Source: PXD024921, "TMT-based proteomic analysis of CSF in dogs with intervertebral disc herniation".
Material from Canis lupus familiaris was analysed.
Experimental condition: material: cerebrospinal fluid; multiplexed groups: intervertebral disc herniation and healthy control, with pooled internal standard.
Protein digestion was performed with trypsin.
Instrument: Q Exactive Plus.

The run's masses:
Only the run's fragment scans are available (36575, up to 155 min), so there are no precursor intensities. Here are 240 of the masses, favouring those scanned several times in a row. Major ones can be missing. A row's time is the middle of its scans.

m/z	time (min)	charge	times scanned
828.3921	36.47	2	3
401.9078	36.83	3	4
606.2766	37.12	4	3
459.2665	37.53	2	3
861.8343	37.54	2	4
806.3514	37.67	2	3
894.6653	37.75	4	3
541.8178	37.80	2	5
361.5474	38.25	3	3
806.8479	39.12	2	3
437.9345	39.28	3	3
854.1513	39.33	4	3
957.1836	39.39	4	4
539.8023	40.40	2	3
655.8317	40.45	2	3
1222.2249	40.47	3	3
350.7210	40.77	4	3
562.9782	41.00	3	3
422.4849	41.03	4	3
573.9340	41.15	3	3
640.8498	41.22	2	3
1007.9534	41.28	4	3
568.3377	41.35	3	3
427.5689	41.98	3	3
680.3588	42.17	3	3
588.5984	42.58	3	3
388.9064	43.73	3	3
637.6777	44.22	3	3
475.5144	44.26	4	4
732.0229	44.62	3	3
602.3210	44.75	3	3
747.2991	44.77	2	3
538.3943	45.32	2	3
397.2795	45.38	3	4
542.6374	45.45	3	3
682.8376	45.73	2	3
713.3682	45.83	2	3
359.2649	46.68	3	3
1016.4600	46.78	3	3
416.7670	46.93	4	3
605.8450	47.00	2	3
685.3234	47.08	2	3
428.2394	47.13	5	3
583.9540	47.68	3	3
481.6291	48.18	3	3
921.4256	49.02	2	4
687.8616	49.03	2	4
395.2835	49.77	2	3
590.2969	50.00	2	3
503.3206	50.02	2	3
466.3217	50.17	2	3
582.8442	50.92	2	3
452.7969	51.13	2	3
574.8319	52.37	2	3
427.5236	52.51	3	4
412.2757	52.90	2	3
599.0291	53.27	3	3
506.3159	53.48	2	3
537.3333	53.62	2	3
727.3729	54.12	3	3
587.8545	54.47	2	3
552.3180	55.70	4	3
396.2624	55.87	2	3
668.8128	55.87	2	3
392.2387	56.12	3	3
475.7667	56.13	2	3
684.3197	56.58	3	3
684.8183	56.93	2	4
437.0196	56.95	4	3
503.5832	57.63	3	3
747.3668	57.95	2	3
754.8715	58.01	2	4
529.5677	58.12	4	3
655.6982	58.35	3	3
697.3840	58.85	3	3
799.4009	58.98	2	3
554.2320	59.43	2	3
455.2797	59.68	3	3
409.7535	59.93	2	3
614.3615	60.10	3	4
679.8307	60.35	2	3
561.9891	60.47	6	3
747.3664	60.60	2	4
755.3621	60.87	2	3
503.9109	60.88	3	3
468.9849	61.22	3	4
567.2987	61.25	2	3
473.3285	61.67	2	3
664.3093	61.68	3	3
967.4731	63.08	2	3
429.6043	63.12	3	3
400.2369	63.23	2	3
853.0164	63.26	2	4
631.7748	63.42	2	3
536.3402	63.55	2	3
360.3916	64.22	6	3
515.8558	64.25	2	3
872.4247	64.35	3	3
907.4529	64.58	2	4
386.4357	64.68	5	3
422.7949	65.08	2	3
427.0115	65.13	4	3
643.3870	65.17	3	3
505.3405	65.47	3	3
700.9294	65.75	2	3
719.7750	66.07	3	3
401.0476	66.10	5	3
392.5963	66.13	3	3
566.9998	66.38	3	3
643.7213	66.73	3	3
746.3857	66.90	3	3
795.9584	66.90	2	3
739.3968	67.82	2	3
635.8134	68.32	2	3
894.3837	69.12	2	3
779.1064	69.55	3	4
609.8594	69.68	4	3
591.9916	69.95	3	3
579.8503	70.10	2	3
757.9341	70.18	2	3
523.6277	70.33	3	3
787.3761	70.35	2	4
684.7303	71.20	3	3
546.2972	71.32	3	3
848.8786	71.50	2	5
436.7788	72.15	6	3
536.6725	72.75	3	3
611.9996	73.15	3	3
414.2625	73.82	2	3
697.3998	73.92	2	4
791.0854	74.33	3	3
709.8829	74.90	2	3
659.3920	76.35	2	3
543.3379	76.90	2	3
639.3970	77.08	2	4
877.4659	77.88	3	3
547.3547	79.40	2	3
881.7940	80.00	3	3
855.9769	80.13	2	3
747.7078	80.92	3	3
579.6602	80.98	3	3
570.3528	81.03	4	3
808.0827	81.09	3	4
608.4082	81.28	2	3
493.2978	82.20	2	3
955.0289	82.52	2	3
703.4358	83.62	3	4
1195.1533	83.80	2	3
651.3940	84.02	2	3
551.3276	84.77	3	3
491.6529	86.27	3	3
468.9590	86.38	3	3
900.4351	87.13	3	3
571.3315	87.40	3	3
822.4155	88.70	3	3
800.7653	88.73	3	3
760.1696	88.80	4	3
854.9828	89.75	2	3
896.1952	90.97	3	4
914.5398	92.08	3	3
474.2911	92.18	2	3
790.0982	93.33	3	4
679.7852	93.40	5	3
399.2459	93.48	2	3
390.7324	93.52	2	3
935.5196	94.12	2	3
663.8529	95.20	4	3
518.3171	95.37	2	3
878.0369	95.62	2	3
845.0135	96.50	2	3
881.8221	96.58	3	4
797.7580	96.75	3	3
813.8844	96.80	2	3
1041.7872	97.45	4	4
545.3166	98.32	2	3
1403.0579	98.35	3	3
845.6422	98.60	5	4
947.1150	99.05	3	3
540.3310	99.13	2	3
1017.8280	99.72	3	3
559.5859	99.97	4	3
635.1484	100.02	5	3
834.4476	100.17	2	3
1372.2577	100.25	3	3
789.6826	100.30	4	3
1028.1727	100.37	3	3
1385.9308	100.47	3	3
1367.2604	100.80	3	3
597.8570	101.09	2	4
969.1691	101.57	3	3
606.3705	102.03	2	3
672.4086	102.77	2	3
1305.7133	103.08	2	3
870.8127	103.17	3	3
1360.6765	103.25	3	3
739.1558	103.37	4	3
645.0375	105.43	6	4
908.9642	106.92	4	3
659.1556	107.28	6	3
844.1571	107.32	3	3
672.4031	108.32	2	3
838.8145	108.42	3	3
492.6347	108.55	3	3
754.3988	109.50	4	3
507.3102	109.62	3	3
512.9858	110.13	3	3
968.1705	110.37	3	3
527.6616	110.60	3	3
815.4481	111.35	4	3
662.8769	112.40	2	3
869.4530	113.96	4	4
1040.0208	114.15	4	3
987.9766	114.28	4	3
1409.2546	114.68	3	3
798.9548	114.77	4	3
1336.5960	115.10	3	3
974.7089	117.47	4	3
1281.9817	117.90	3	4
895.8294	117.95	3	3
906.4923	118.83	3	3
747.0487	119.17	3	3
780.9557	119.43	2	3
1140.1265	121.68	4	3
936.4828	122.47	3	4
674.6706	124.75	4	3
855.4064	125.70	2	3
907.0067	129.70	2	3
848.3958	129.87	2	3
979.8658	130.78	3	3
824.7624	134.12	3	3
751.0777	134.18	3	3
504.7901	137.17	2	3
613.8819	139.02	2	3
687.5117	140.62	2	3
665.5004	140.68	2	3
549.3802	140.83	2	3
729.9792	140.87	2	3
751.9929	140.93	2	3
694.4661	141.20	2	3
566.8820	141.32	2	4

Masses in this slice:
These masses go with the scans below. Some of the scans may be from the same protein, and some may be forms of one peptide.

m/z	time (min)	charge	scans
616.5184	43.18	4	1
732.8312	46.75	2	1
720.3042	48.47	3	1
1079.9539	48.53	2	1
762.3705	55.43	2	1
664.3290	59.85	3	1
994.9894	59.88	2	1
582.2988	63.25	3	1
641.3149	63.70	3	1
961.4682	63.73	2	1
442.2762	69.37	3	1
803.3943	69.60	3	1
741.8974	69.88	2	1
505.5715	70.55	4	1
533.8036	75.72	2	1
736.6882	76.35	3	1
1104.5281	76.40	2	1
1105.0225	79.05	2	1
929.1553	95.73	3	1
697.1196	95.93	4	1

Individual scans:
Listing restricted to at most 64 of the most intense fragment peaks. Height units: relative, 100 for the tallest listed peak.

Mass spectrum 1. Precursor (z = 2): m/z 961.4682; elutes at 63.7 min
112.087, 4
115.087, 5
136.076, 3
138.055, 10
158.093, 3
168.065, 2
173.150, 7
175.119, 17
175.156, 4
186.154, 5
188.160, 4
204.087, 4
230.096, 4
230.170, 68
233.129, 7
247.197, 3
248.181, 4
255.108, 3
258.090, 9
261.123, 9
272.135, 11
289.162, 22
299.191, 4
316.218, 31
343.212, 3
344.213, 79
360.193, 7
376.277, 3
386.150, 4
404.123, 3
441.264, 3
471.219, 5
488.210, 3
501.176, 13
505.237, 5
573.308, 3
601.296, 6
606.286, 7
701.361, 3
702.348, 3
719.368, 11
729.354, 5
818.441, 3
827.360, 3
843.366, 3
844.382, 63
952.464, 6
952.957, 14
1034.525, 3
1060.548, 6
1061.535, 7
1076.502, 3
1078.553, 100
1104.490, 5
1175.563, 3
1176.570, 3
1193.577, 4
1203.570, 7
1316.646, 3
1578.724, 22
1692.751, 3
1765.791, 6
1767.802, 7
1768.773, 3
Shortlist:
#1 (+229.16)-NPC(+57.02)QDPYVLTSENR (99%)
Source protein: EGF-containing fibulin-like extracellular matrix protein 1 (EFEMP1, A0A8C0TTM3)
Peak assignments: 1078.55 is y9; 344.21 is b1; 230.17 is intact tag; 844.38 is b5; 316.22 is a1; 289.16 is y2; 1578.72 is y13; 175.12 is y1; 952.96 is p-NH3++; 501.18 is int(PC(+57.02)QD); 719.37 is y6; 272.14 is y2-NH3; 261.12 is int(PY); 258.09 is int(PC(+57.02)); 233.13 is int(PY-CO); 1203.57 is b8; 360.19 is int(PYV); 606.29 is y5; 1061.54 is y9-NH3; 601.30 is b3; 952.46 is p-H2O++; 1060.55 is y9-H2O; 1104.49 is b7; 729.35 is b4; 505.24 is y4; 112.09 is imm. R-NH3; 1193.58 is y10; 230.10 is int(PC(+57.02)-CO); 386.15 is int(PC(+57.02)Q); 573.31 is a3; 1316.65 is b9; 827.36 is b5-NH3; 818.44 is y7; 404.12 is int(C(+57.02)QD); 1176.57 is y10-H2O 13C; 136.08 is imm. Y; 701.36 is y6-H2O; 1076.50 is a7; 702.35 is y6-NH3; 488.21 is y4-NH3; 1175.56 is y10-H2O; 158.09 is y1-NH3; 441.26 is b2

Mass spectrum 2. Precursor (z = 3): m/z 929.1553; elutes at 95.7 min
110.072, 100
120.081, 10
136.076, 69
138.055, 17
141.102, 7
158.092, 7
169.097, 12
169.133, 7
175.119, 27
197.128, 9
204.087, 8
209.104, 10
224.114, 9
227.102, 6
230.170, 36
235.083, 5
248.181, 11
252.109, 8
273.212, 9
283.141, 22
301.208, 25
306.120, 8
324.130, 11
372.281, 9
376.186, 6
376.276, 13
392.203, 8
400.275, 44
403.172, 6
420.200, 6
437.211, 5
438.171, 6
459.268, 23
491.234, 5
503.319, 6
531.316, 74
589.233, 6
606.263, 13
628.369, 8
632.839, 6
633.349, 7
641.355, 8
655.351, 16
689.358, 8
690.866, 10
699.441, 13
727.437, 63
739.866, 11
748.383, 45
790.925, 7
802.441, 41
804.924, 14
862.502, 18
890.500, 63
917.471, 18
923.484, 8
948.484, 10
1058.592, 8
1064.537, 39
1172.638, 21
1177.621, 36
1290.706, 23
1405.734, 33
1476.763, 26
Shortlist:
#1 (+229.16)-AVMPVYPANHADIIFDITEGNLR (99%)
Source protein: Fibulin-1 (FBLN1, A0A8P0P8W2)
Peak assignments: 110.07 is imm. H; 531.32 is b3; 136.08 is imm. Y; 727.44 is b5; 890.50 is b6; 748.38 is b12++; 400.28 is b2; 802.44 is y7; 1064.54 is y9; 230.17 is intact tag; 1177.62 is y10; 1405.73 is y12; 175.12 is y1; 1476.76 is y13; 301.21 is b1; 1290.71 is y11; 459.27 is y4; 283.14 is int(PAN); 1172.64 is b9; 862.50 is a6; 917.47 is y8; 655.35 is b10++; 804.92 is b13++; 699.44 is a5; 606.26 is int(PANHAD); 169.10 is int(PA); 324.13 is int(HAD); 739.87 is b12-NH3++; 120.08 is imm. F; 690.87 is b11++; 948.48 is y17++; 209.10 is int(HA); 224.11 is int(NH-CO); 273.21 is a1; 197.13 is int(PV); 372.28 is a2; 1058.59 is b8; 628.37 is b4; 252.11 is int(NH); 689.36 is y6; 923.48 is p-NH3+++; 169.13 is int(PV-CO); 141.10 is int(PA-CO); 158.09 is y1-NH3; 438.17 is int(NHAD); 503.32 is a3; 420.20 is int(PANH); 376.19 is int(IFD); 491.23 is int(MPVY)

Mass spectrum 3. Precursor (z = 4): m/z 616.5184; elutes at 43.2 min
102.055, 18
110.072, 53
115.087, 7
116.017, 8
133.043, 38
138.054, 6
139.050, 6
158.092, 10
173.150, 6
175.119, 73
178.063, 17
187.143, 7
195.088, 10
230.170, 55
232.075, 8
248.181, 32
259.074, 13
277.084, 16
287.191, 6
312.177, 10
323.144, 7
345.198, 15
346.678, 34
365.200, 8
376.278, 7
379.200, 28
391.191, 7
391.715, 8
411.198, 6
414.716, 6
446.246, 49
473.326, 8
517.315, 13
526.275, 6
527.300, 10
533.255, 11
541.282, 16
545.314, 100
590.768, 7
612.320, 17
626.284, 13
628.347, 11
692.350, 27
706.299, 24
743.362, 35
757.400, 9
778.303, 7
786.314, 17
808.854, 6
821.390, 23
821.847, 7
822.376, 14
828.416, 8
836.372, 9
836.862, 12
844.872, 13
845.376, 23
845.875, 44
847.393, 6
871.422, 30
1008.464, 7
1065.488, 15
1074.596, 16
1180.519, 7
Shortlist:
#1 (+229.16)-DTVM(+15.99)EAC(+57.02)C(+57.02)ADGHQMATQHR (99%)
Source protein: Fibulin-1 (FBLN1, A0A8P0P8W2)
Peak assignments: 545.31 is b3; 175.12 is y1; 230.17 is intact tag; 110.07 is imm. H; 446.25 is b2; 133.04 is imm. C(cam); 743.36 is y6; 871.42 is y7; 692.35 is b4; 706.30 is y12++; 821.39 is b5; 102.06 is imm. E; 612.32 is y5; 786.31 is y13++; 277.08 is int(M(+15.99)E); 541.28 is y4; 345.20 is b1; 1065.49 is y9; 626.28 is y11++; 259.07 is int(M(+15.99)E-H2O); 517.32 is a3; 628.35 is b4-CH4SO; 533.26 is y9++; 527.30 is b3-H2O; 312.18 is y2; 195.09 is int(GH); 158.09 is y1-NH3; 232.08 is int(AC(+57.02)); 1180.52 is y10; 590.77 is y10++; 1008.46 is y8; 323.14 is int(GHQ); 821.85 is y14++

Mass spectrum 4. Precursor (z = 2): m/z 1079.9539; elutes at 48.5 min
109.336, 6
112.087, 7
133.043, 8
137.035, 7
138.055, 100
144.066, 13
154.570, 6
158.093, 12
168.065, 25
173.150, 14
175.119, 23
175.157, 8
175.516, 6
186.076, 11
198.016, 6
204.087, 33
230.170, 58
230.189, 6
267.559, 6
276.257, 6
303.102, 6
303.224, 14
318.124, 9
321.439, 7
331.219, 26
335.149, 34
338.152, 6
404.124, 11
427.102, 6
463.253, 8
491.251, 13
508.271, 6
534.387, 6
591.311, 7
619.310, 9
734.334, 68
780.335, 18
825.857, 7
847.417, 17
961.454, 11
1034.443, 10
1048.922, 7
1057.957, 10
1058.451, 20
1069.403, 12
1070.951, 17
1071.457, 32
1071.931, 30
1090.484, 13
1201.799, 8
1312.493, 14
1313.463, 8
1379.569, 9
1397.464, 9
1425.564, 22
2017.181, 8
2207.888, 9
Shortlist:
#1 (+229.16)-TC(+57.02)QDINEC(+57.02)ETTNEC(+57.02)R (99%)
Source protein: EGF-containing fibulin-like extracellular matrix protein 1 (EFEMP1, A0A8C0TTM3)
Peak assignments: 734.33 is b4; 230.17 is intact tag; 335.15 is y2; 1071.46 is p-NH3++; 331.22 is b1; 175.12 is y1; 1425.56 is y11; 780.34 is y6; 847.42 is b5; 1070.95 is p-H2O++; 303.22 is a1; 1312.49 is y10; 1090.48 is b7; 491.25 is b2; 158.09 is y1-NH3; 1069.40 is y8; 961.45 is b6; 404.12 is int(C(+57.02)QD); 1379.57 is b9; 619.31 is b3; 318.12 is y2-NH3; 463.25 is a2; 133.04 is imm. C(cam); 591.31 is a3; 112.09 is imm. R-NH3

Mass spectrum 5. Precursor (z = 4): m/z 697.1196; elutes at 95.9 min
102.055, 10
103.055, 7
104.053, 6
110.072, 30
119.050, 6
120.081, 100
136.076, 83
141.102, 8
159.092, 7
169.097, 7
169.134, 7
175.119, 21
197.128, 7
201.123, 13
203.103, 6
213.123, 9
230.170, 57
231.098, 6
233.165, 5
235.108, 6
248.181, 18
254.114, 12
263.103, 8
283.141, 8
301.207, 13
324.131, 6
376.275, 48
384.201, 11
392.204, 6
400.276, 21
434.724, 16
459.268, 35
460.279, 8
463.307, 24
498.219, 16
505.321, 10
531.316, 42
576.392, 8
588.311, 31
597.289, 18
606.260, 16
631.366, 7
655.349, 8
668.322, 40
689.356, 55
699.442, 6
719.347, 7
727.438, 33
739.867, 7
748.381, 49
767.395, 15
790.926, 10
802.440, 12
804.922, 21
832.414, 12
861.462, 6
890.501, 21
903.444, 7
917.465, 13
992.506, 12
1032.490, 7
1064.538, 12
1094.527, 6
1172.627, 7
The same neutral mass as scan 2, in a different charge state and at about the same time. Shared peaks include scan 2's b12++, b13++, y1, y4, y6, y7, y8 and y9.
Shortlist:
#1 (+229.16)-AVMPVYPANHADIIFDITEGNLR (99%)
Source protein: Fibulin-1 (FBLN1, A0A8P0P8W2)
Peak assignments: 120.08 is imm. F; 136.08 is imm. Y; 230.17 is intact tag; 689.36 is y6; 748.38 is b12++; 531.32 is b3; 459.27 is y4; 727.44 is b5; 588.31 is y5; 110.07 is imm. H; 890.50 is b6; 400.28 is b2; 175.12 is y1; 804.92 is b13++; 606.26 is int(PANHAD); 301.21 is b1; 917.47 is y8; 802.44 is y7; 1064.54 is y9; 992.51 is b16++; 102.06 is imm. E; 655.35 is b10++; 263.10 is int(FD); 283.14 is int(PAN); 141.10 is int(PA-CO); 169.10 is int(PA); 1172.63 is b9; 197.13 is int(PV); 739.87 is b12-NH3++; 169.13 is int(PV-CO); 324.13 is int(HAD); 203.10 is int(TE-CO); 861.46 is b14++; 231.10 is int(TE); 699.44 is a5; 104.05 is imm. M; 235.11 is int(FD-CO)

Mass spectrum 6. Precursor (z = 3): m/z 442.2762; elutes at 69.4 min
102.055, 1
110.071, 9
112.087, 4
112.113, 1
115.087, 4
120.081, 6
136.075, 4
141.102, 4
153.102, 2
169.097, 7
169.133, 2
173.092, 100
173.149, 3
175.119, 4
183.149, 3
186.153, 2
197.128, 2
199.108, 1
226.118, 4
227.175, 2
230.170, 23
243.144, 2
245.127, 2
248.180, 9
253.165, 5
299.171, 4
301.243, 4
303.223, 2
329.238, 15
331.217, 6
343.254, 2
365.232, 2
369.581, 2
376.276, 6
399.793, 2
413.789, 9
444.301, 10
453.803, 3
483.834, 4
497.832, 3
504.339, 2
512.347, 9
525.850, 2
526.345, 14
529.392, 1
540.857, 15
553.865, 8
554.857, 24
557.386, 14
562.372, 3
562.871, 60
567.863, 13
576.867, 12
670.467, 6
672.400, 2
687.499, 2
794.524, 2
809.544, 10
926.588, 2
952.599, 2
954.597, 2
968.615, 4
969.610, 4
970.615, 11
Shortlist: not identified

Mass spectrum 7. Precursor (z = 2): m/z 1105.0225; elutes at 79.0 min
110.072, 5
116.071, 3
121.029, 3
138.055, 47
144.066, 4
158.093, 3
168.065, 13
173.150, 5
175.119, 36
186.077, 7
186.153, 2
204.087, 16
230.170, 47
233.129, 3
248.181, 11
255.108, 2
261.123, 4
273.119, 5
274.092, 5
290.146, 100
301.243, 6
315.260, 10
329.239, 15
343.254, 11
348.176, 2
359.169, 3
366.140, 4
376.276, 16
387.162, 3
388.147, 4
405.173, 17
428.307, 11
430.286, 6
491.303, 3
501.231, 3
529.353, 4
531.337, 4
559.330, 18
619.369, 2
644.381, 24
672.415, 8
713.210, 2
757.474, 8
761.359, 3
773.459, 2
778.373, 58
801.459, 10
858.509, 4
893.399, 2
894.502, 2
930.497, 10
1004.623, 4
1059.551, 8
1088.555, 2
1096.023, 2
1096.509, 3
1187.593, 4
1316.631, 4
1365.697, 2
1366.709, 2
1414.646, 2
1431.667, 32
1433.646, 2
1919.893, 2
Shortlist:
#1 (+229.16)-ISEIEEEQEDPYLN(+0.98)DR (99%)
Source protein: Fibulin-1 (FBLN1, A0A8P0P8W2)
Peak assignments: 290.15 is y2; 778.37 is y6; 230.17 is intact tag; 175.12 is y1; 1431.67 is b10; 559.33 is b3; 405.17 is y3; 343.25 is b1; 801.46 is b5; 315.26 is a1; 930.50 is b6; 672.42 is b4; 430.29 is b2; 273.12 is y2-NH3; 261.12 is int(PY); 1316.63 is b9; 531.34 is a3; 1187.59 is b8; 388.15 is y3-NH3; 158.09 is y1-NH3; 233.13 is int(PY-CO); 1096.51 is p-NH3++; 387.16 is y3-H2O; 501.23 is y4-NH3; 893.40 is y7; 1096.02 is p-H2O++; 773.46 is a5; 1919.89 is b14; 1414.65 is b10-NH3

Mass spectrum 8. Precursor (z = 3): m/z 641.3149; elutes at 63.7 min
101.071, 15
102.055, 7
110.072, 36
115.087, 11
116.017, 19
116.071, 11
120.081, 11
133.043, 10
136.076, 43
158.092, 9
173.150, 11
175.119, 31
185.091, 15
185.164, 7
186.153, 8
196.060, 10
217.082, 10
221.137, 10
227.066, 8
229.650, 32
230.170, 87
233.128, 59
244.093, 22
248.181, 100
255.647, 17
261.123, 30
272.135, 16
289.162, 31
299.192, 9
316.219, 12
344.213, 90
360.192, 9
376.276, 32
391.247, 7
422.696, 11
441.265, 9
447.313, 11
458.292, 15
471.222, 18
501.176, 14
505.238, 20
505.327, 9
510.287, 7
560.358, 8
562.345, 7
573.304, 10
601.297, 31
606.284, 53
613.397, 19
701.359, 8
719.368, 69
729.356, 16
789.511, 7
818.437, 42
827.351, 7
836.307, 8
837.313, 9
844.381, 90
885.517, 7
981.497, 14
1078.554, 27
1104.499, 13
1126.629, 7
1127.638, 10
The same neutral mass as scan 1, at another charge and at about the same time. The peaks in common include that scan's b7, y1, y2, y4, y5, y6, y7 and y9.
Shortlist:
#1 (+229.16)-NPC(+57.02)QDPYVLTSENR (99%)
Source protein: EGF-containing fibulin-like extracellular matrix protein 1 (EFEMP1, A0A8C0TTM3)
Peak assignments: 344.21 is b1; 844.38 is b5; 230.17 is intact tag; 719.37 is y6; 233.13 is int(PY-CO); 606.28 is y5; 136.08 is imm. Y; 818.44 is y7; 175.12 is y1; 289.16 is y2; 601.30 is b3; 261.12 is int(PY); 1078.55 is y9; 244.09 is int(QD); 505.24 is y4; 272.14 is y2-NH3; 729.36 is b4; 101.07 is imm. Q; 981.50 is y8; 501.18 is int(PC(+57.02)QD); 1104.50 is b7; 316.22 is a1; 217.08 is int(SE); 133.04 is imm. C(cam); 573.30 is a3; 360.19 is y6++; 441.27 is b2; 158.09 is y1-NH3; 701.36 is y6-H2O; 102.06 is imm. E; 827.35 is b5-NH3

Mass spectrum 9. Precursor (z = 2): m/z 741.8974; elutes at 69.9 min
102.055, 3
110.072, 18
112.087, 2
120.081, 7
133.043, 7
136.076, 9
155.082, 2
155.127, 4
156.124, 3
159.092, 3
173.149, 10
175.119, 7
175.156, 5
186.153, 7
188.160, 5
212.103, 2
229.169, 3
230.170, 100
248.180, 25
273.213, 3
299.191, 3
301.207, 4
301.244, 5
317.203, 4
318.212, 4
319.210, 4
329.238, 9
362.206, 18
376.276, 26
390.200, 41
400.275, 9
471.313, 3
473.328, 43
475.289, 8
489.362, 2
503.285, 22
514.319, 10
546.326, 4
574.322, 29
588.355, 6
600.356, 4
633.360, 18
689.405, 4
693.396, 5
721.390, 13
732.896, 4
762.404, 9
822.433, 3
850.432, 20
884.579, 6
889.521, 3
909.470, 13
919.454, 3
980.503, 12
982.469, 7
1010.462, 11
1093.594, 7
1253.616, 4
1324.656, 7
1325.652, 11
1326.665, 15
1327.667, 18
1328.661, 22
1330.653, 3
Shortlist:
#1 (+229.16)-C(+57.02)LAFEC(+57.02)PK(+229.16) (99%)
Source protein: Fibulin-1 (FBLN1, A0A8P0P8W2)
Peak assignments: 230.17 is intact tag; 473.33 is y2; 390.20 is b1; 574.32 is b3; 376.28 is y1; 503.29 is b2; 850.43 is b5; 362.21 is a1; 633.36 is y3; 721.39 is b4; 909.47 is y5; 980.50 is y6; 1010.46 is b6; 762.40 is y4; 475.29 is a2; 120.08 is imm. F; 1093.59 is y7; 133.04 is imm. C(cam); 982.47 is a6; 693.40 is a4; 546.33 is a3; 732.90 is p-H2O++; 102.06 is imm. E; 822.43 is a5

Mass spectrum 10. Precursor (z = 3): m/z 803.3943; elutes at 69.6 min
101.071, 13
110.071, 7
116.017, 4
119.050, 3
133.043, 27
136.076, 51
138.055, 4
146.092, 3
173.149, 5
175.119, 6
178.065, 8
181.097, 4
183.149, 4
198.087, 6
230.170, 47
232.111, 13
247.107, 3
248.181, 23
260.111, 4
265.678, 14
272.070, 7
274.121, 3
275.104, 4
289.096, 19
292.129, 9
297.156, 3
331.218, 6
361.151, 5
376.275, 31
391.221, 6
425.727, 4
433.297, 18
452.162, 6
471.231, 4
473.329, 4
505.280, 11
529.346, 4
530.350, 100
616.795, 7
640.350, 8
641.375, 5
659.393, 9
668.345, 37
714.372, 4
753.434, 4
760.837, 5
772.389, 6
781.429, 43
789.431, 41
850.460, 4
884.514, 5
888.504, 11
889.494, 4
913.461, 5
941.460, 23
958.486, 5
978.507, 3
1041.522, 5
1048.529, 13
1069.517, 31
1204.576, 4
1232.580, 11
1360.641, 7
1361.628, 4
Shortlist: no reliable match

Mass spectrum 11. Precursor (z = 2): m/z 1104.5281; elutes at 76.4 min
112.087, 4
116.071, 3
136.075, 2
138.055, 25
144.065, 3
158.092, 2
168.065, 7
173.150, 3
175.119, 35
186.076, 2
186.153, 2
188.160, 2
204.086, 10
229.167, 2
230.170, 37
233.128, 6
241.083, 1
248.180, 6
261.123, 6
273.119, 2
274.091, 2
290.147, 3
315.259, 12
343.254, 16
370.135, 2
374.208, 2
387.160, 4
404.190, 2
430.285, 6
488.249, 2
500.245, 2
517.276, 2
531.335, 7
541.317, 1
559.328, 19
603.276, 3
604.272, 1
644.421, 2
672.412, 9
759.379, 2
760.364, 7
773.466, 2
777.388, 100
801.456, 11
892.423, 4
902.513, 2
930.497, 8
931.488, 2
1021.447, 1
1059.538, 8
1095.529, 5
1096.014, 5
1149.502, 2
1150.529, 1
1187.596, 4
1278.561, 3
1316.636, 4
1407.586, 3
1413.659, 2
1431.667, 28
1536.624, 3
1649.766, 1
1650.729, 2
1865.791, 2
Compared with scan 7, the neutral mass is about 0.99 Da lighter. Recurring here: scan 7's b4, b5, b6, b8, b9, b10, y1 and y2. Shifted by that mass: that scan's y3 to 404.19, y6 to 777.39, y7 to 892.42.
Shortlist:
#1 (+229.16)-ISEIEEEQEDPYLNDR (99%)
Source protein: Fibulin-1 (FBLN1, A0A8P0P8W2)
Peak assignments: 777.39 is y6; 230.17 is intact tag; 175.12 is y1; 1431.67 is b10; 559.33 is b3; 343.25 is b1; 315.26 is a1; 801.46 is b5; 672.41 is b4; 930.50 is b6; 1059.54 is b7; 531.34 is a3; 760.36 is y6-NH3; 261.12 is int(PY); 430.29 is b2; 233.13 is int(PY-CO); 1096.01 is p-NH3++; 1095.53 is p-H2O++; 387.16 is y3-NH3; 112.09 is imm. R-NH3; 892.42 is y7; 1187.60 is b8; 1316.64 is b9; 1278.56 is y10; 1407.59 is y11; 290.15 is y2; 1536.62 is y12; 603.28 is int(PYLND); 517.28 is y4; 136.08 is imm. Y; 158.09 is y1-NH3; 404.19 is y3; 500.25 is y4-NH3; 644.42 is a4; 1865.79 is y15; 374.21 is int(PYL); 1149.50 is y9; 1413.66 is b10-H2O; 273.12 is y2-NH3; 488.25 is int(PYLN); 759.38 is y6-H2O; 1021.45 is y8; 541.32 is b3-H2O

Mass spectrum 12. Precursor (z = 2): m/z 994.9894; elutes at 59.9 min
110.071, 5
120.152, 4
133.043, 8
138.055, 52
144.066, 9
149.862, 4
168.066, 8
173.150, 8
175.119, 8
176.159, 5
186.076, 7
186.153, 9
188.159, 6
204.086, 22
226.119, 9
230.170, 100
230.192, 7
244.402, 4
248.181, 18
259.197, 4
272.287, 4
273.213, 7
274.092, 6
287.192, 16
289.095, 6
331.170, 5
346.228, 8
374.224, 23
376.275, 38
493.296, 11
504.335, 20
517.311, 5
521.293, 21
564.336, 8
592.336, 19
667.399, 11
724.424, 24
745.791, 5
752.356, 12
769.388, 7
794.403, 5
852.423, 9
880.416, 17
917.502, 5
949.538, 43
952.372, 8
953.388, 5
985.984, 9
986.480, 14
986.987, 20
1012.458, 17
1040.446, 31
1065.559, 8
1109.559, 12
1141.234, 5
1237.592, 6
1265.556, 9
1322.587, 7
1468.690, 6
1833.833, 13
Shortlist:
#1 (+229.16)-GSFAC(+57.02)QC(+57.02)PQGYQK(+229.16) (99%)
Source protein: EGF-containing fibulin-like extracellular matrix protein 1 (EFEMP1, A0A8C0TTM3)
Peak assignments: 230.17 is intact tag; 949.54 is y6; 376.28 is y1; 1040.45 is b7; 724.42 is y4; 374.22 is b2; 521.29 is b3; 504.34 is y2; 986.99 is p-NH3++ 13C; 592.34 is b4; 880.42 is b6; 1012.46 is a7; 287.19 is b1; 986.48 is p-NH3++; 1109.56 is y7; 752.36 is b5; 667.40 is y3; 493.30 is a3; 1265.56 is b9; 226.12 is int(PQ); 985.98 is p-H2O++; 852.42 is a6; 133.04 is imm. C(cam); 564.34 is a4; 346.23 is a2; 1322.59 is b10; 289.10 is int(C(+57.02)Q); 1468.69 is y10; 259.20 is a1

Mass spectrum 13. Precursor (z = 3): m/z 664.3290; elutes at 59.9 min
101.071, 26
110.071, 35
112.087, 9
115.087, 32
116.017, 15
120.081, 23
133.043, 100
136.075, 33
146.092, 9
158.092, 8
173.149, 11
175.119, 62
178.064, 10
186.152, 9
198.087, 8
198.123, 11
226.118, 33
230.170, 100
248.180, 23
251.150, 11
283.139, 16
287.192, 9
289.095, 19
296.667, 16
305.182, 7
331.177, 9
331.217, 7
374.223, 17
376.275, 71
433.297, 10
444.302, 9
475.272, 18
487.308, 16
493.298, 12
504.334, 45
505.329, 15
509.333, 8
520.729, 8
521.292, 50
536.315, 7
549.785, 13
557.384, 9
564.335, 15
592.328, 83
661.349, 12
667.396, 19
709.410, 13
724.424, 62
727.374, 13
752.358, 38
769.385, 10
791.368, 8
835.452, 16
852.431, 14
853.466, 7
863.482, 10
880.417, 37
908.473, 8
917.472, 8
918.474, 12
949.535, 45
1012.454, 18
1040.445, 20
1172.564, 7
Shortlist:
#1 (+229.16)-GSFAC(+57.02)QC(+57.02)PQGYQK(+229.16) at M+2 (99%)
Source protein: EGF-containing fibulin-like extracellular matrix protein 1 (EFEMP1, A0A8C0TTM3)
Peak assignments: 230.17 is intact tag; 133.04 is imm. C(cam); 592.33 is b4; 376.28 is y1; 724.42 is y4; 521.29 is b3; 949.54 is y6; 504.33 is y2; 752.36 is b5; 880.42 is b6; 136.08 is imm. Y; 226.12 is int(PQ); 101.07 is imm. Q; 120.08 is imm. F; 1040.45 is b7; 667.40 is y3; 289.10 is int(C(+57.02)Q); 475.27 is y6++; 1012.45 is a7; 374.22 is b2; 835.45 is y5-NH3; 487.31 is y2-NH3; 283.14 is int(PQG); 564.34 is a4; 493.30 is a3; 198.12 is int(PQ-CO); 287.19 is b1

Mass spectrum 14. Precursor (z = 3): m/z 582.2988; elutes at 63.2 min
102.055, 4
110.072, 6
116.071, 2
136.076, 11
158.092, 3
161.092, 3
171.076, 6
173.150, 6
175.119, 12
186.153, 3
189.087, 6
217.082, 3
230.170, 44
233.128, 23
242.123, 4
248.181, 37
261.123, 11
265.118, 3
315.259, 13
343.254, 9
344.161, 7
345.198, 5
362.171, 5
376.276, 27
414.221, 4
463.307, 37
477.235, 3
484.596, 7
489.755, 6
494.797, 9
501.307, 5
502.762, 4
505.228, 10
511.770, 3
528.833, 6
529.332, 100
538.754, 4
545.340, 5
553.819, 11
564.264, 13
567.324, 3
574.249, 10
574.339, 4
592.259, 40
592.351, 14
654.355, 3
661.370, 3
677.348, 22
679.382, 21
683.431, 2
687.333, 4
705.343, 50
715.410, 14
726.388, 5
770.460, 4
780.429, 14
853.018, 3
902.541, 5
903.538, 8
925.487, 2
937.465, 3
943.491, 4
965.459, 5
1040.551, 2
Shortlist:
#1 (+229.16)-DC(+57.02)SLPYTSESK(+229.16) (99%)
Source protein: Fibulin-1 (FBLN1, A0A8P0P8W2)
Peak assignments: 705.34 is b4; 230.17 is intact tag; 592.26 is b3; 463.31 is y2; 376.28 is y1; 677.35 is a4; 679.38 is y4; 592.35 is y3; 780.43 is y5; 564.26 is a3; 136.08 is imm. Y; 574.25 is b3-H2O; 505.23 is b2; 344.16 is int(PYT-H2O); 345.20 is b1; 362.17 is int(PYT); 965.46 is b6; 102.06 is imm. E; 687.33 is b4-H2O; 574.34 is y3-H2O; 943.49 is y6; 477.24 is a2; 661.37 is y4-H2O; 511.77 is y7-H2O++; 937.47 is a6; 925.49 is y6-H2O; 1040.55 is y7

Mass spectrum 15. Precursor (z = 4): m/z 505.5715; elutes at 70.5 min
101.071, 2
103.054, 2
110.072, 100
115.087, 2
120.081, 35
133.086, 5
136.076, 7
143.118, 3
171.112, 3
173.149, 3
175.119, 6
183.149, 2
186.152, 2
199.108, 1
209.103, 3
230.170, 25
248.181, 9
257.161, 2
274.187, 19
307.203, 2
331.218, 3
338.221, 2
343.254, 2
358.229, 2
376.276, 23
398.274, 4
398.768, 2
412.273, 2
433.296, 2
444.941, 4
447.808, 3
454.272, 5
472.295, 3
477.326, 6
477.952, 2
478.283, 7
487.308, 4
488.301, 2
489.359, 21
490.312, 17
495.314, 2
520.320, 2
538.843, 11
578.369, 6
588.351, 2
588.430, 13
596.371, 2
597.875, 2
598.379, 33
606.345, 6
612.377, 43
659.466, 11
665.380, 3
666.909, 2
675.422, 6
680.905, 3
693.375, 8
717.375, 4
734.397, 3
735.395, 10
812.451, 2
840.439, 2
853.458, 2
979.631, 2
Shortlist:
#1 (+229.16)-QVRPIVGPFHAVLK(+229.16) (99%)
Source protein: Fibulin-1 (FBLN1, A0A8P0P8W2)
Peak assignments: 110.07 is imm. H; 612.38 is b9++; 120.08 is imm. F; 230.17 is intact tag; 376.28 is y1; 489.36 is y2; 490.31 is b7++; 588.43 is y3; 659.47 is y4; 538.84 is b8++; 454.27 is b10+++; 171.11 is int(AV); 209.10 is int(HA); 143.12 is int(AV-CO); 472.30 is y6++; 665.38 is int(PFHAVL); 680.91 is b10++; 412.27 is b5++; 398.77 is y5++; 477.95 is b11+++; 307.20 is b3++; 358.23 is b1; 979.63 is b7; 101.07 is imm. Q; 596.37 is b3-NH3
Probable co-eluting peptide: (+229.16)-TFQSFPTTK(+229.16), charge 3, m/z 505.63; its peaks: 477.33 is y2; 478.28 is b2; 578.37 is y3; 606.35 is b3; 675.42 is y4; 693.38 is b4

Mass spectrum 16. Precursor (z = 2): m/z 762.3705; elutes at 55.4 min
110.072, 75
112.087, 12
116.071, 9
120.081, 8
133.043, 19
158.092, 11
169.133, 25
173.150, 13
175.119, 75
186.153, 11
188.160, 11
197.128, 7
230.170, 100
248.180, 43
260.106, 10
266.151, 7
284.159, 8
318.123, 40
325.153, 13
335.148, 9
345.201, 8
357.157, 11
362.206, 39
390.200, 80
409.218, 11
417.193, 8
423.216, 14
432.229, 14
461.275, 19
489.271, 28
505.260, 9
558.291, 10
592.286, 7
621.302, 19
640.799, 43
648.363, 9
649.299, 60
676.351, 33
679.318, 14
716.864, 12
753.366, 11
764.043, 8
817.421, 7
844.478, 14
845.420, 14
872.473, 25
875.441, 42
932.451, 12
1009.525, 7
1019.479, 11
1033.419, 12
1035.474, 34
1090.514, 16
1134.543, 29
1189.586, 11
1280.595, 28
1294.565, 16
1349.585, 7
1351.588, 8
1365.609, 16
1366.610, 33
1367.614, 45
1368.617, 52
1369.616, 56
Shortlist:
#1 (+229.16)-C(+57.02)VC(+57.02)PVSSAVC(+57.02)R (99%)
Source protein: EGF-containing fibulin-like extracellular matrix protein 1 (EFEMP1, A0A8C0TTM3)
Peak assignments: 230.17 is intact tag; 390.20 is b1; 175.12 is y1; 649.30 is b3; 875.44 is y8; 318.12 is y2-NH3; 362.21 is a1; 1035.47 is y9; 1134.54 is y10; 489.27 is b2; 169.13 is int(PV-CO); 461.28 is a2; 621.30 is a3; 133.04 is imm. C(cam); 1090.51 is b8; 679.32 is y6; 845.42 is b5; 932.45 is b6; 112.09 is imm. R-NH3; 1189.59 is b9; 1019.48 is b7; 158.09 is y1-NH3; 357.16 is int(VC(+57.02)P); 753.37 is p-H2O++; 260.11 is int(VC(+57.02)); 335.15 is y2; 505.26 is y4; 284.16 is int(PVS); 417.19 is y3-NH3; 817.42 is a5; 266.15 is int(PVS-H2O); 592.29 is y5; 197.13 is int(PV)

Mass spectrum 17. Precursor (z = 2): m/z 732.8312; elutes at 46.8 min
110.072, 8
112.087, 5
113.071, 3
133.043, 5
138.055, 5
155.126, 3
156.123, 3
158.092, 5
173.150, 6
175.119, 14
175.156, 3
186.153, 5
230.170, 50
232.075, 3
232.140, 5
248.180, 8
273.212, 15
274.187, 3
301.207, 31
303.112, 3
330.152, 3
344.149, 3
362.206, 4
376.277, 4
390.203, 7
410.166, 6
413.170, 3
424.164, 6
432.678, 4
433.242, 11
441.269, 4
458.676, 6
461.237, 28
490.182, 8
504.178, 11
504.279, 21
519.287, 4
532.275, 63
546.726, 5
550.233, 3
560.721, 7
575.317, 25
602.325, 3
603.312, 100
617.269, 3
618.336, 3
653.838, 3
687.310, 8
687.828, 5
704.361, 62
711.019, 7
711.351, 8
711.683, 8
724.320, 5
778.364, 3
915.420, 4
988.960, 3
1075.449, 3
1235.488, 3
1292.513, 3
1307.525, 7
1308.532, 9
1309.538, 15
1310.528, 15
Shortlist:
#1 (+229.16)-C(+57.02)C(+57.02)HC(+57.02)C(+57.02)LLGR (90%)
Source protein: Fibulin-1 (FBLN1, A0A8P0P8W2)
Peak assignments: 230.17 is intact tag; 175.12 is y1; 504.18 is b5++; 110.07 is imm. H; 390.20 is b1; 560.72 is b6++; 424.16 is b4++; 133.04 is imm. C(cam); 158.09 is y1-NH3; 724.32 is p-NH3++; 232.14 is y2; 112.09 is imm. R-NH3; 362.21 is a1; 915.42 is y7; 550.23 is b2; 618.34 is y5; 778.36 is y6; 1075.45 is y8; 617.27 is b7++

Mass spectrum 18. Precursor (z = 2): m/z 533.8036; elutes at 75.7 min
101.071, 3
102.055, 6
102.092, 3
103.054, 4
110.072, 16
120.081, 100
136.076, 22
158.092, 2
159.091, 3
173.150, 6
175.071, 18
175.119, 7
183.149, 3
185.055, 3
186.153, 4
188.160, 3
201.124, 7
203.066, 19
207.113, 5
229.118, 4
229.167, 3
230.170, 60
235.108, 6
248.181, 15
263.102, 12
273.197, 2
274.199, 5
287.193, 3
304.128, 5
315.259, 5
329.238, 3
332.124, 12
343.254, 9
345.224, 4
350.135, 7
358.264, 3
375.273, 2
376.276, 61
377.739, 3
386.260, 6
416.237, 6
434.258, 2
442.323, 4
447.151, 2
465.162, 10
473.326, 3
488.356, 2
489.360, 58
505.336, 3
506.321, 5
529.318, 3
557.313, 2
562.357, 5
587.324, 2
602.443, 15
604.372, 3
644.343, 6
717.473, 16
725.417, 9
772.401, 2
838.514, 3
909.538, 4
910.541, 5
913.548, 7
Shortlist:
#1 DSFDIIK(+229.16) (98%)
Source protein: Fibulin-1 (FBLN1, A0A8P0P8W2)
Peak assignments: 120.08 is imm. F; 376.28 is y1; 230.17 is intact tag; 489.36 is y2; 203.07 is b2; 175.07 is a2; 717.47 is y4; 602.44 is y3; 263.10 is int(FD); 332.12 is b3-H2O; 465.16 is b4; 201.12 is int(DI-CO); 350.14 is b3; 235.11 is int(SF); 207.11 is int(SF-CO); 229.12 is int(DI); 185.06 is b2-H2O; 358.26 is y1-H2O; 447.15 is b4-H2O

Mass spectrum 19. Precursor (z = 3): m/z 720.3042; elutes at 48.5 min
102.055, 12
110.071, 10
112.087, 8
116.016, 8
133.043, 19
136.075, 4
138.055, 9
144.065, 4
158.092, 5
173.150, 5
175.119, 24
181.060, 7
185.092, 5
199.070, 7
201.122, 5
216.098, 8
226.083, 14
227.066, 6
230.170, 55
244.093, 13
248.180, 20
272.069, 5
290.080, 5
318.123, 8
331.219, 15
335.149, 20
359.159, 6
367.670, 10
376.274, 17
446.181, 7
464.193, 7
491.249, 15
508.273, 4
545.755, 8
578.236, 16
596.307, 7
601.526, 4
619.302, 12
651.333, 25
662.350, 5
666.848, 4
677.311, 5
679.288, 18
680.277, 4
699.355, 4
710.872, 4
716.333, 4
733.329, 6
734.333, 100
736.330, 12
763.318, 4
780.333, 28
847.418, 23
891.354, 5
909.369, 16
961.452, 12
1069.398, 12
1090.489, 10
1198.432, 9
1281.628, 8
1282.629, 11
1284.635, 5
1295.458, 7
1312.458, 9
Same neutral mass as scan 4, at another charge and at about the same time. Recurring here: scan 4's b4, b5, b6, b7, y1, y2, y6 and y8.
Shortlist:
#1 (+229.16)-TC(+57.02)QDINEC(+57.02)ETTNEC(+57.02)R (99%)
Source protein: EGF-containing fibulin-like extracellular matrix protein 1 (EFEMP1, A0A8C0TTM3)
Peak assignments: 734.33 is b4; 230.17 is intact tag; 780.33 is y6; 175.12 is y1; 847.42 is b5; 335.15 is y2; 133.04 is imm. C(cam); 679.29 is y5; 909.37 is y7; 578.24 is y4; 331.22 is b1; 491.25 is b2; 244.09 is int(QD); 102.06 is imm. E; 619.30 is b3; 1069.40 is y8; 961.45 is b6; 1090.49 is b7; 1198.43 is y9; 112.09 is imm. R-NH3; 216.10 is int(TN); 318.12 is y2-NH3; 464.19 is y3; 1295.46 is y10-NH3; 446.18 is y3-H2O; 891.35 is y7-H2O; 290.08 is int(EC(+57.02)); 158.09 is y1-NH3; 272.07 is int(EC(+57.02)-H2O); 763.32 is y6-NH3; 716.33 is b4-H2O

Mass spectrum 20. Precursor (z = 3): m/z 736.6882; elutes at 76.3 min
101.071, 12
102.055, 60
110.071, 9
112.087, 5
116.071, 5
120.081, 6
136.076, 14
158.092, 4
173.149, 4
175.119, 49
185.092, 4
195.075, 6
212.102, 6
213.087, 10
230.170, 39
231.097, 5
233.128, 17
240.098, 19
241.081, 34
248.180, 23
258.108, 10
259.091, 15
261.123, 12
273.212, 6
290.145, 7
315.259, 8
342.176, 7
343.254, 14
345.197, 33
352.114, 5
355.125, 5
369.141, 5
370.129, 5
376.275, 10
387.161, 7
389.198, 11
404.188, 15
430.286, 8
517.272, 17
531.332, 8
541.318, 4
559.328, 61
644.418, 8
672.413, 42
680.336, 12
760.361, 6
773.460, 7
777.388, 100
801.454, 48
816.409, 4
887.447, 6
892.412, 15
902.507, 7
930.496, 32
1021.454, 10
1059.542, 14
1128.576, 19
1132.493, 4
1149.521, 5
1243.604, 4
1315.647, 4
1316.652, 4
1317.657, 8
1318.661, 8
The same neutral mass as scan 11, at another charge and at about the same time. The peaks in common include that scan's y1, y2, y3, y4, y6, y7, y8 and y9.
Shortlist:
#1 (+229.16)-ISEIEEEQEDPYLNDR (99%)
Source protein: Fibulin-1 (FBLN1, A0A8P0P8W2)
Peak assignments: 777.39 is y6; 559.33 is b3; 102.06 is imm. E; 175.12 is y1; 801.45 is b5; 672.41 is b4; 230.17 is intact tag; 241.08 is int(EE-H2O); 930.50 is b6; 240.10 is int(EQ-H2O); 233.13 is int(PY-CO); 517.27 is y4; 404.19 is y3; 259.09 is int(EE); 892.41 is y7; 1059.54 is b7; 136.08 is imm. Y; 343.25 is b1; 261.12 is int(PY); 680.34 is y5; 101.07 is imm. Q; 389.20 is y6++; 258.11 is int(EQ); 1021.45 is y8; 213.09 is int(DP); 315.26 is a1; 430.29 is b2; 531.33 is a3; 644.42 is a4; 902.51 is a6; 290.15 is y2; 387.16 is y3-NH3; 773.46 is a5; 760.36 is y6-NH3; 1149.52 is y9; 231.10 is int(EE-CO); 112.09 is imm. R-NH3; 158.09 is y1-NH3; 1316.65 is b9; 1132.49 is y9-NH3; 185.09 is int(DP-CO); 541.32 is b3-H2O

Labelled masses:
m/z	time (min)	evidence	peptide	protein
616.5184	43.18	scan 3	(+229.16)-DTVM(+15.99)EAC(+57.02)C(+57.02)ADGHQMATQHR	FBLN1
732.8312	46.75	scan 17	(+229.16)-C(+57.02)C(+57.02)HC(+57.02)C(+57.02)LLGR	FBLN1
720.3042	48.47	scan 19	(+229.16)-TC(+57.02)QDINEC(+57.02)ETTNEC(+57.02)R	EFEMP1
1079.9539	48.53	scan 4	(+229.16)-TC(+57.02)QDINEC(+57.02)ETTNEC(+57.02)R	EFEMP1
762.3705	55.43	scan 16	(+229.16)-C(+57.02)VC(+57.02)PVSSAVC(+57.02)R	EFEMP1
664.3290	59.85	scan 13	(+229.16)-GSFAC(+57.02)QC(+57.02)PQGYQK(+229.16) at M+2	EFEMP1
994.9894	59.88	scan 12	(+229.16)-GSFAC(+57.02)QC(+57.02)PQGYQK(+229.16)	EFEMP1
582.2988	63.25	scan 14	(+229.16)-DC(+57.02)SLPYTSESK(+229.16)	FBLN1
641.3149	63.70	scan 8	(+229.16)-NPC(+57.02)QDPYVLTSENR	EFEMP1
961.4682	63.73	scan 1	(+229.16)-NPC(+57.02)QDPYVLTSENR	EFEMP1
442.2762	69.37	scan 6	no label	-
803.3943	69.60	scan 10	no label	-
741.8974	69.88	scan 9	(+229.16)-C(+57.02)LAFEC(+57.02)PK(+229.16)	FBLN1
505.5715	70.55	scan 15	(+229.16)-QVRPIVGPFHAVLK(+229.16)	FBLN1
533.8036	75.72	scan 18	DSFDIIK(+229.16)	FBLN1
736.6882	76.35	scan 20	(+229.16)-ISEIEEEQEDPYLNDR	FBLN1
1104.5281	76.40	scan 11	(+229.16)-ISEIEEEQEDPYLNDR	FBLN1
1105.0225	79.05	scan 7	(+229.16)-ISEIEEEQEDPYLN(+0.98)DR	FBLN1
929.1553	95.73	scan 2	(+229.16)-AVMPVYPANHADIIFDITEGNLR	FBLN1
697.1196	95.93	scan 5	(+229.16)-AVMPVYPANHADIIFDITEGNLR	FBLN1

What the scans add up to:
- Scans 1, 4, 8, 12, 13, 16 and 19: 4 peptides of EGF-containing fibulin-like extracellular matrix protein 1 (EFEMP1, A0A8C0TTM3). These scans cover residues 205-217, 341-355 and 373-397 of its 503 residues.
- Scans 2, 3, 5, 7, 9, 11, 14, 15, 17, 18 and 20: 8 peptides of Fibulin-1 (FBLN1, A0A8P0P8W2). These scans cover residues 86-115, 165-173, 223-238, 610-617, 679-708 and 721-734 of its 762 residues.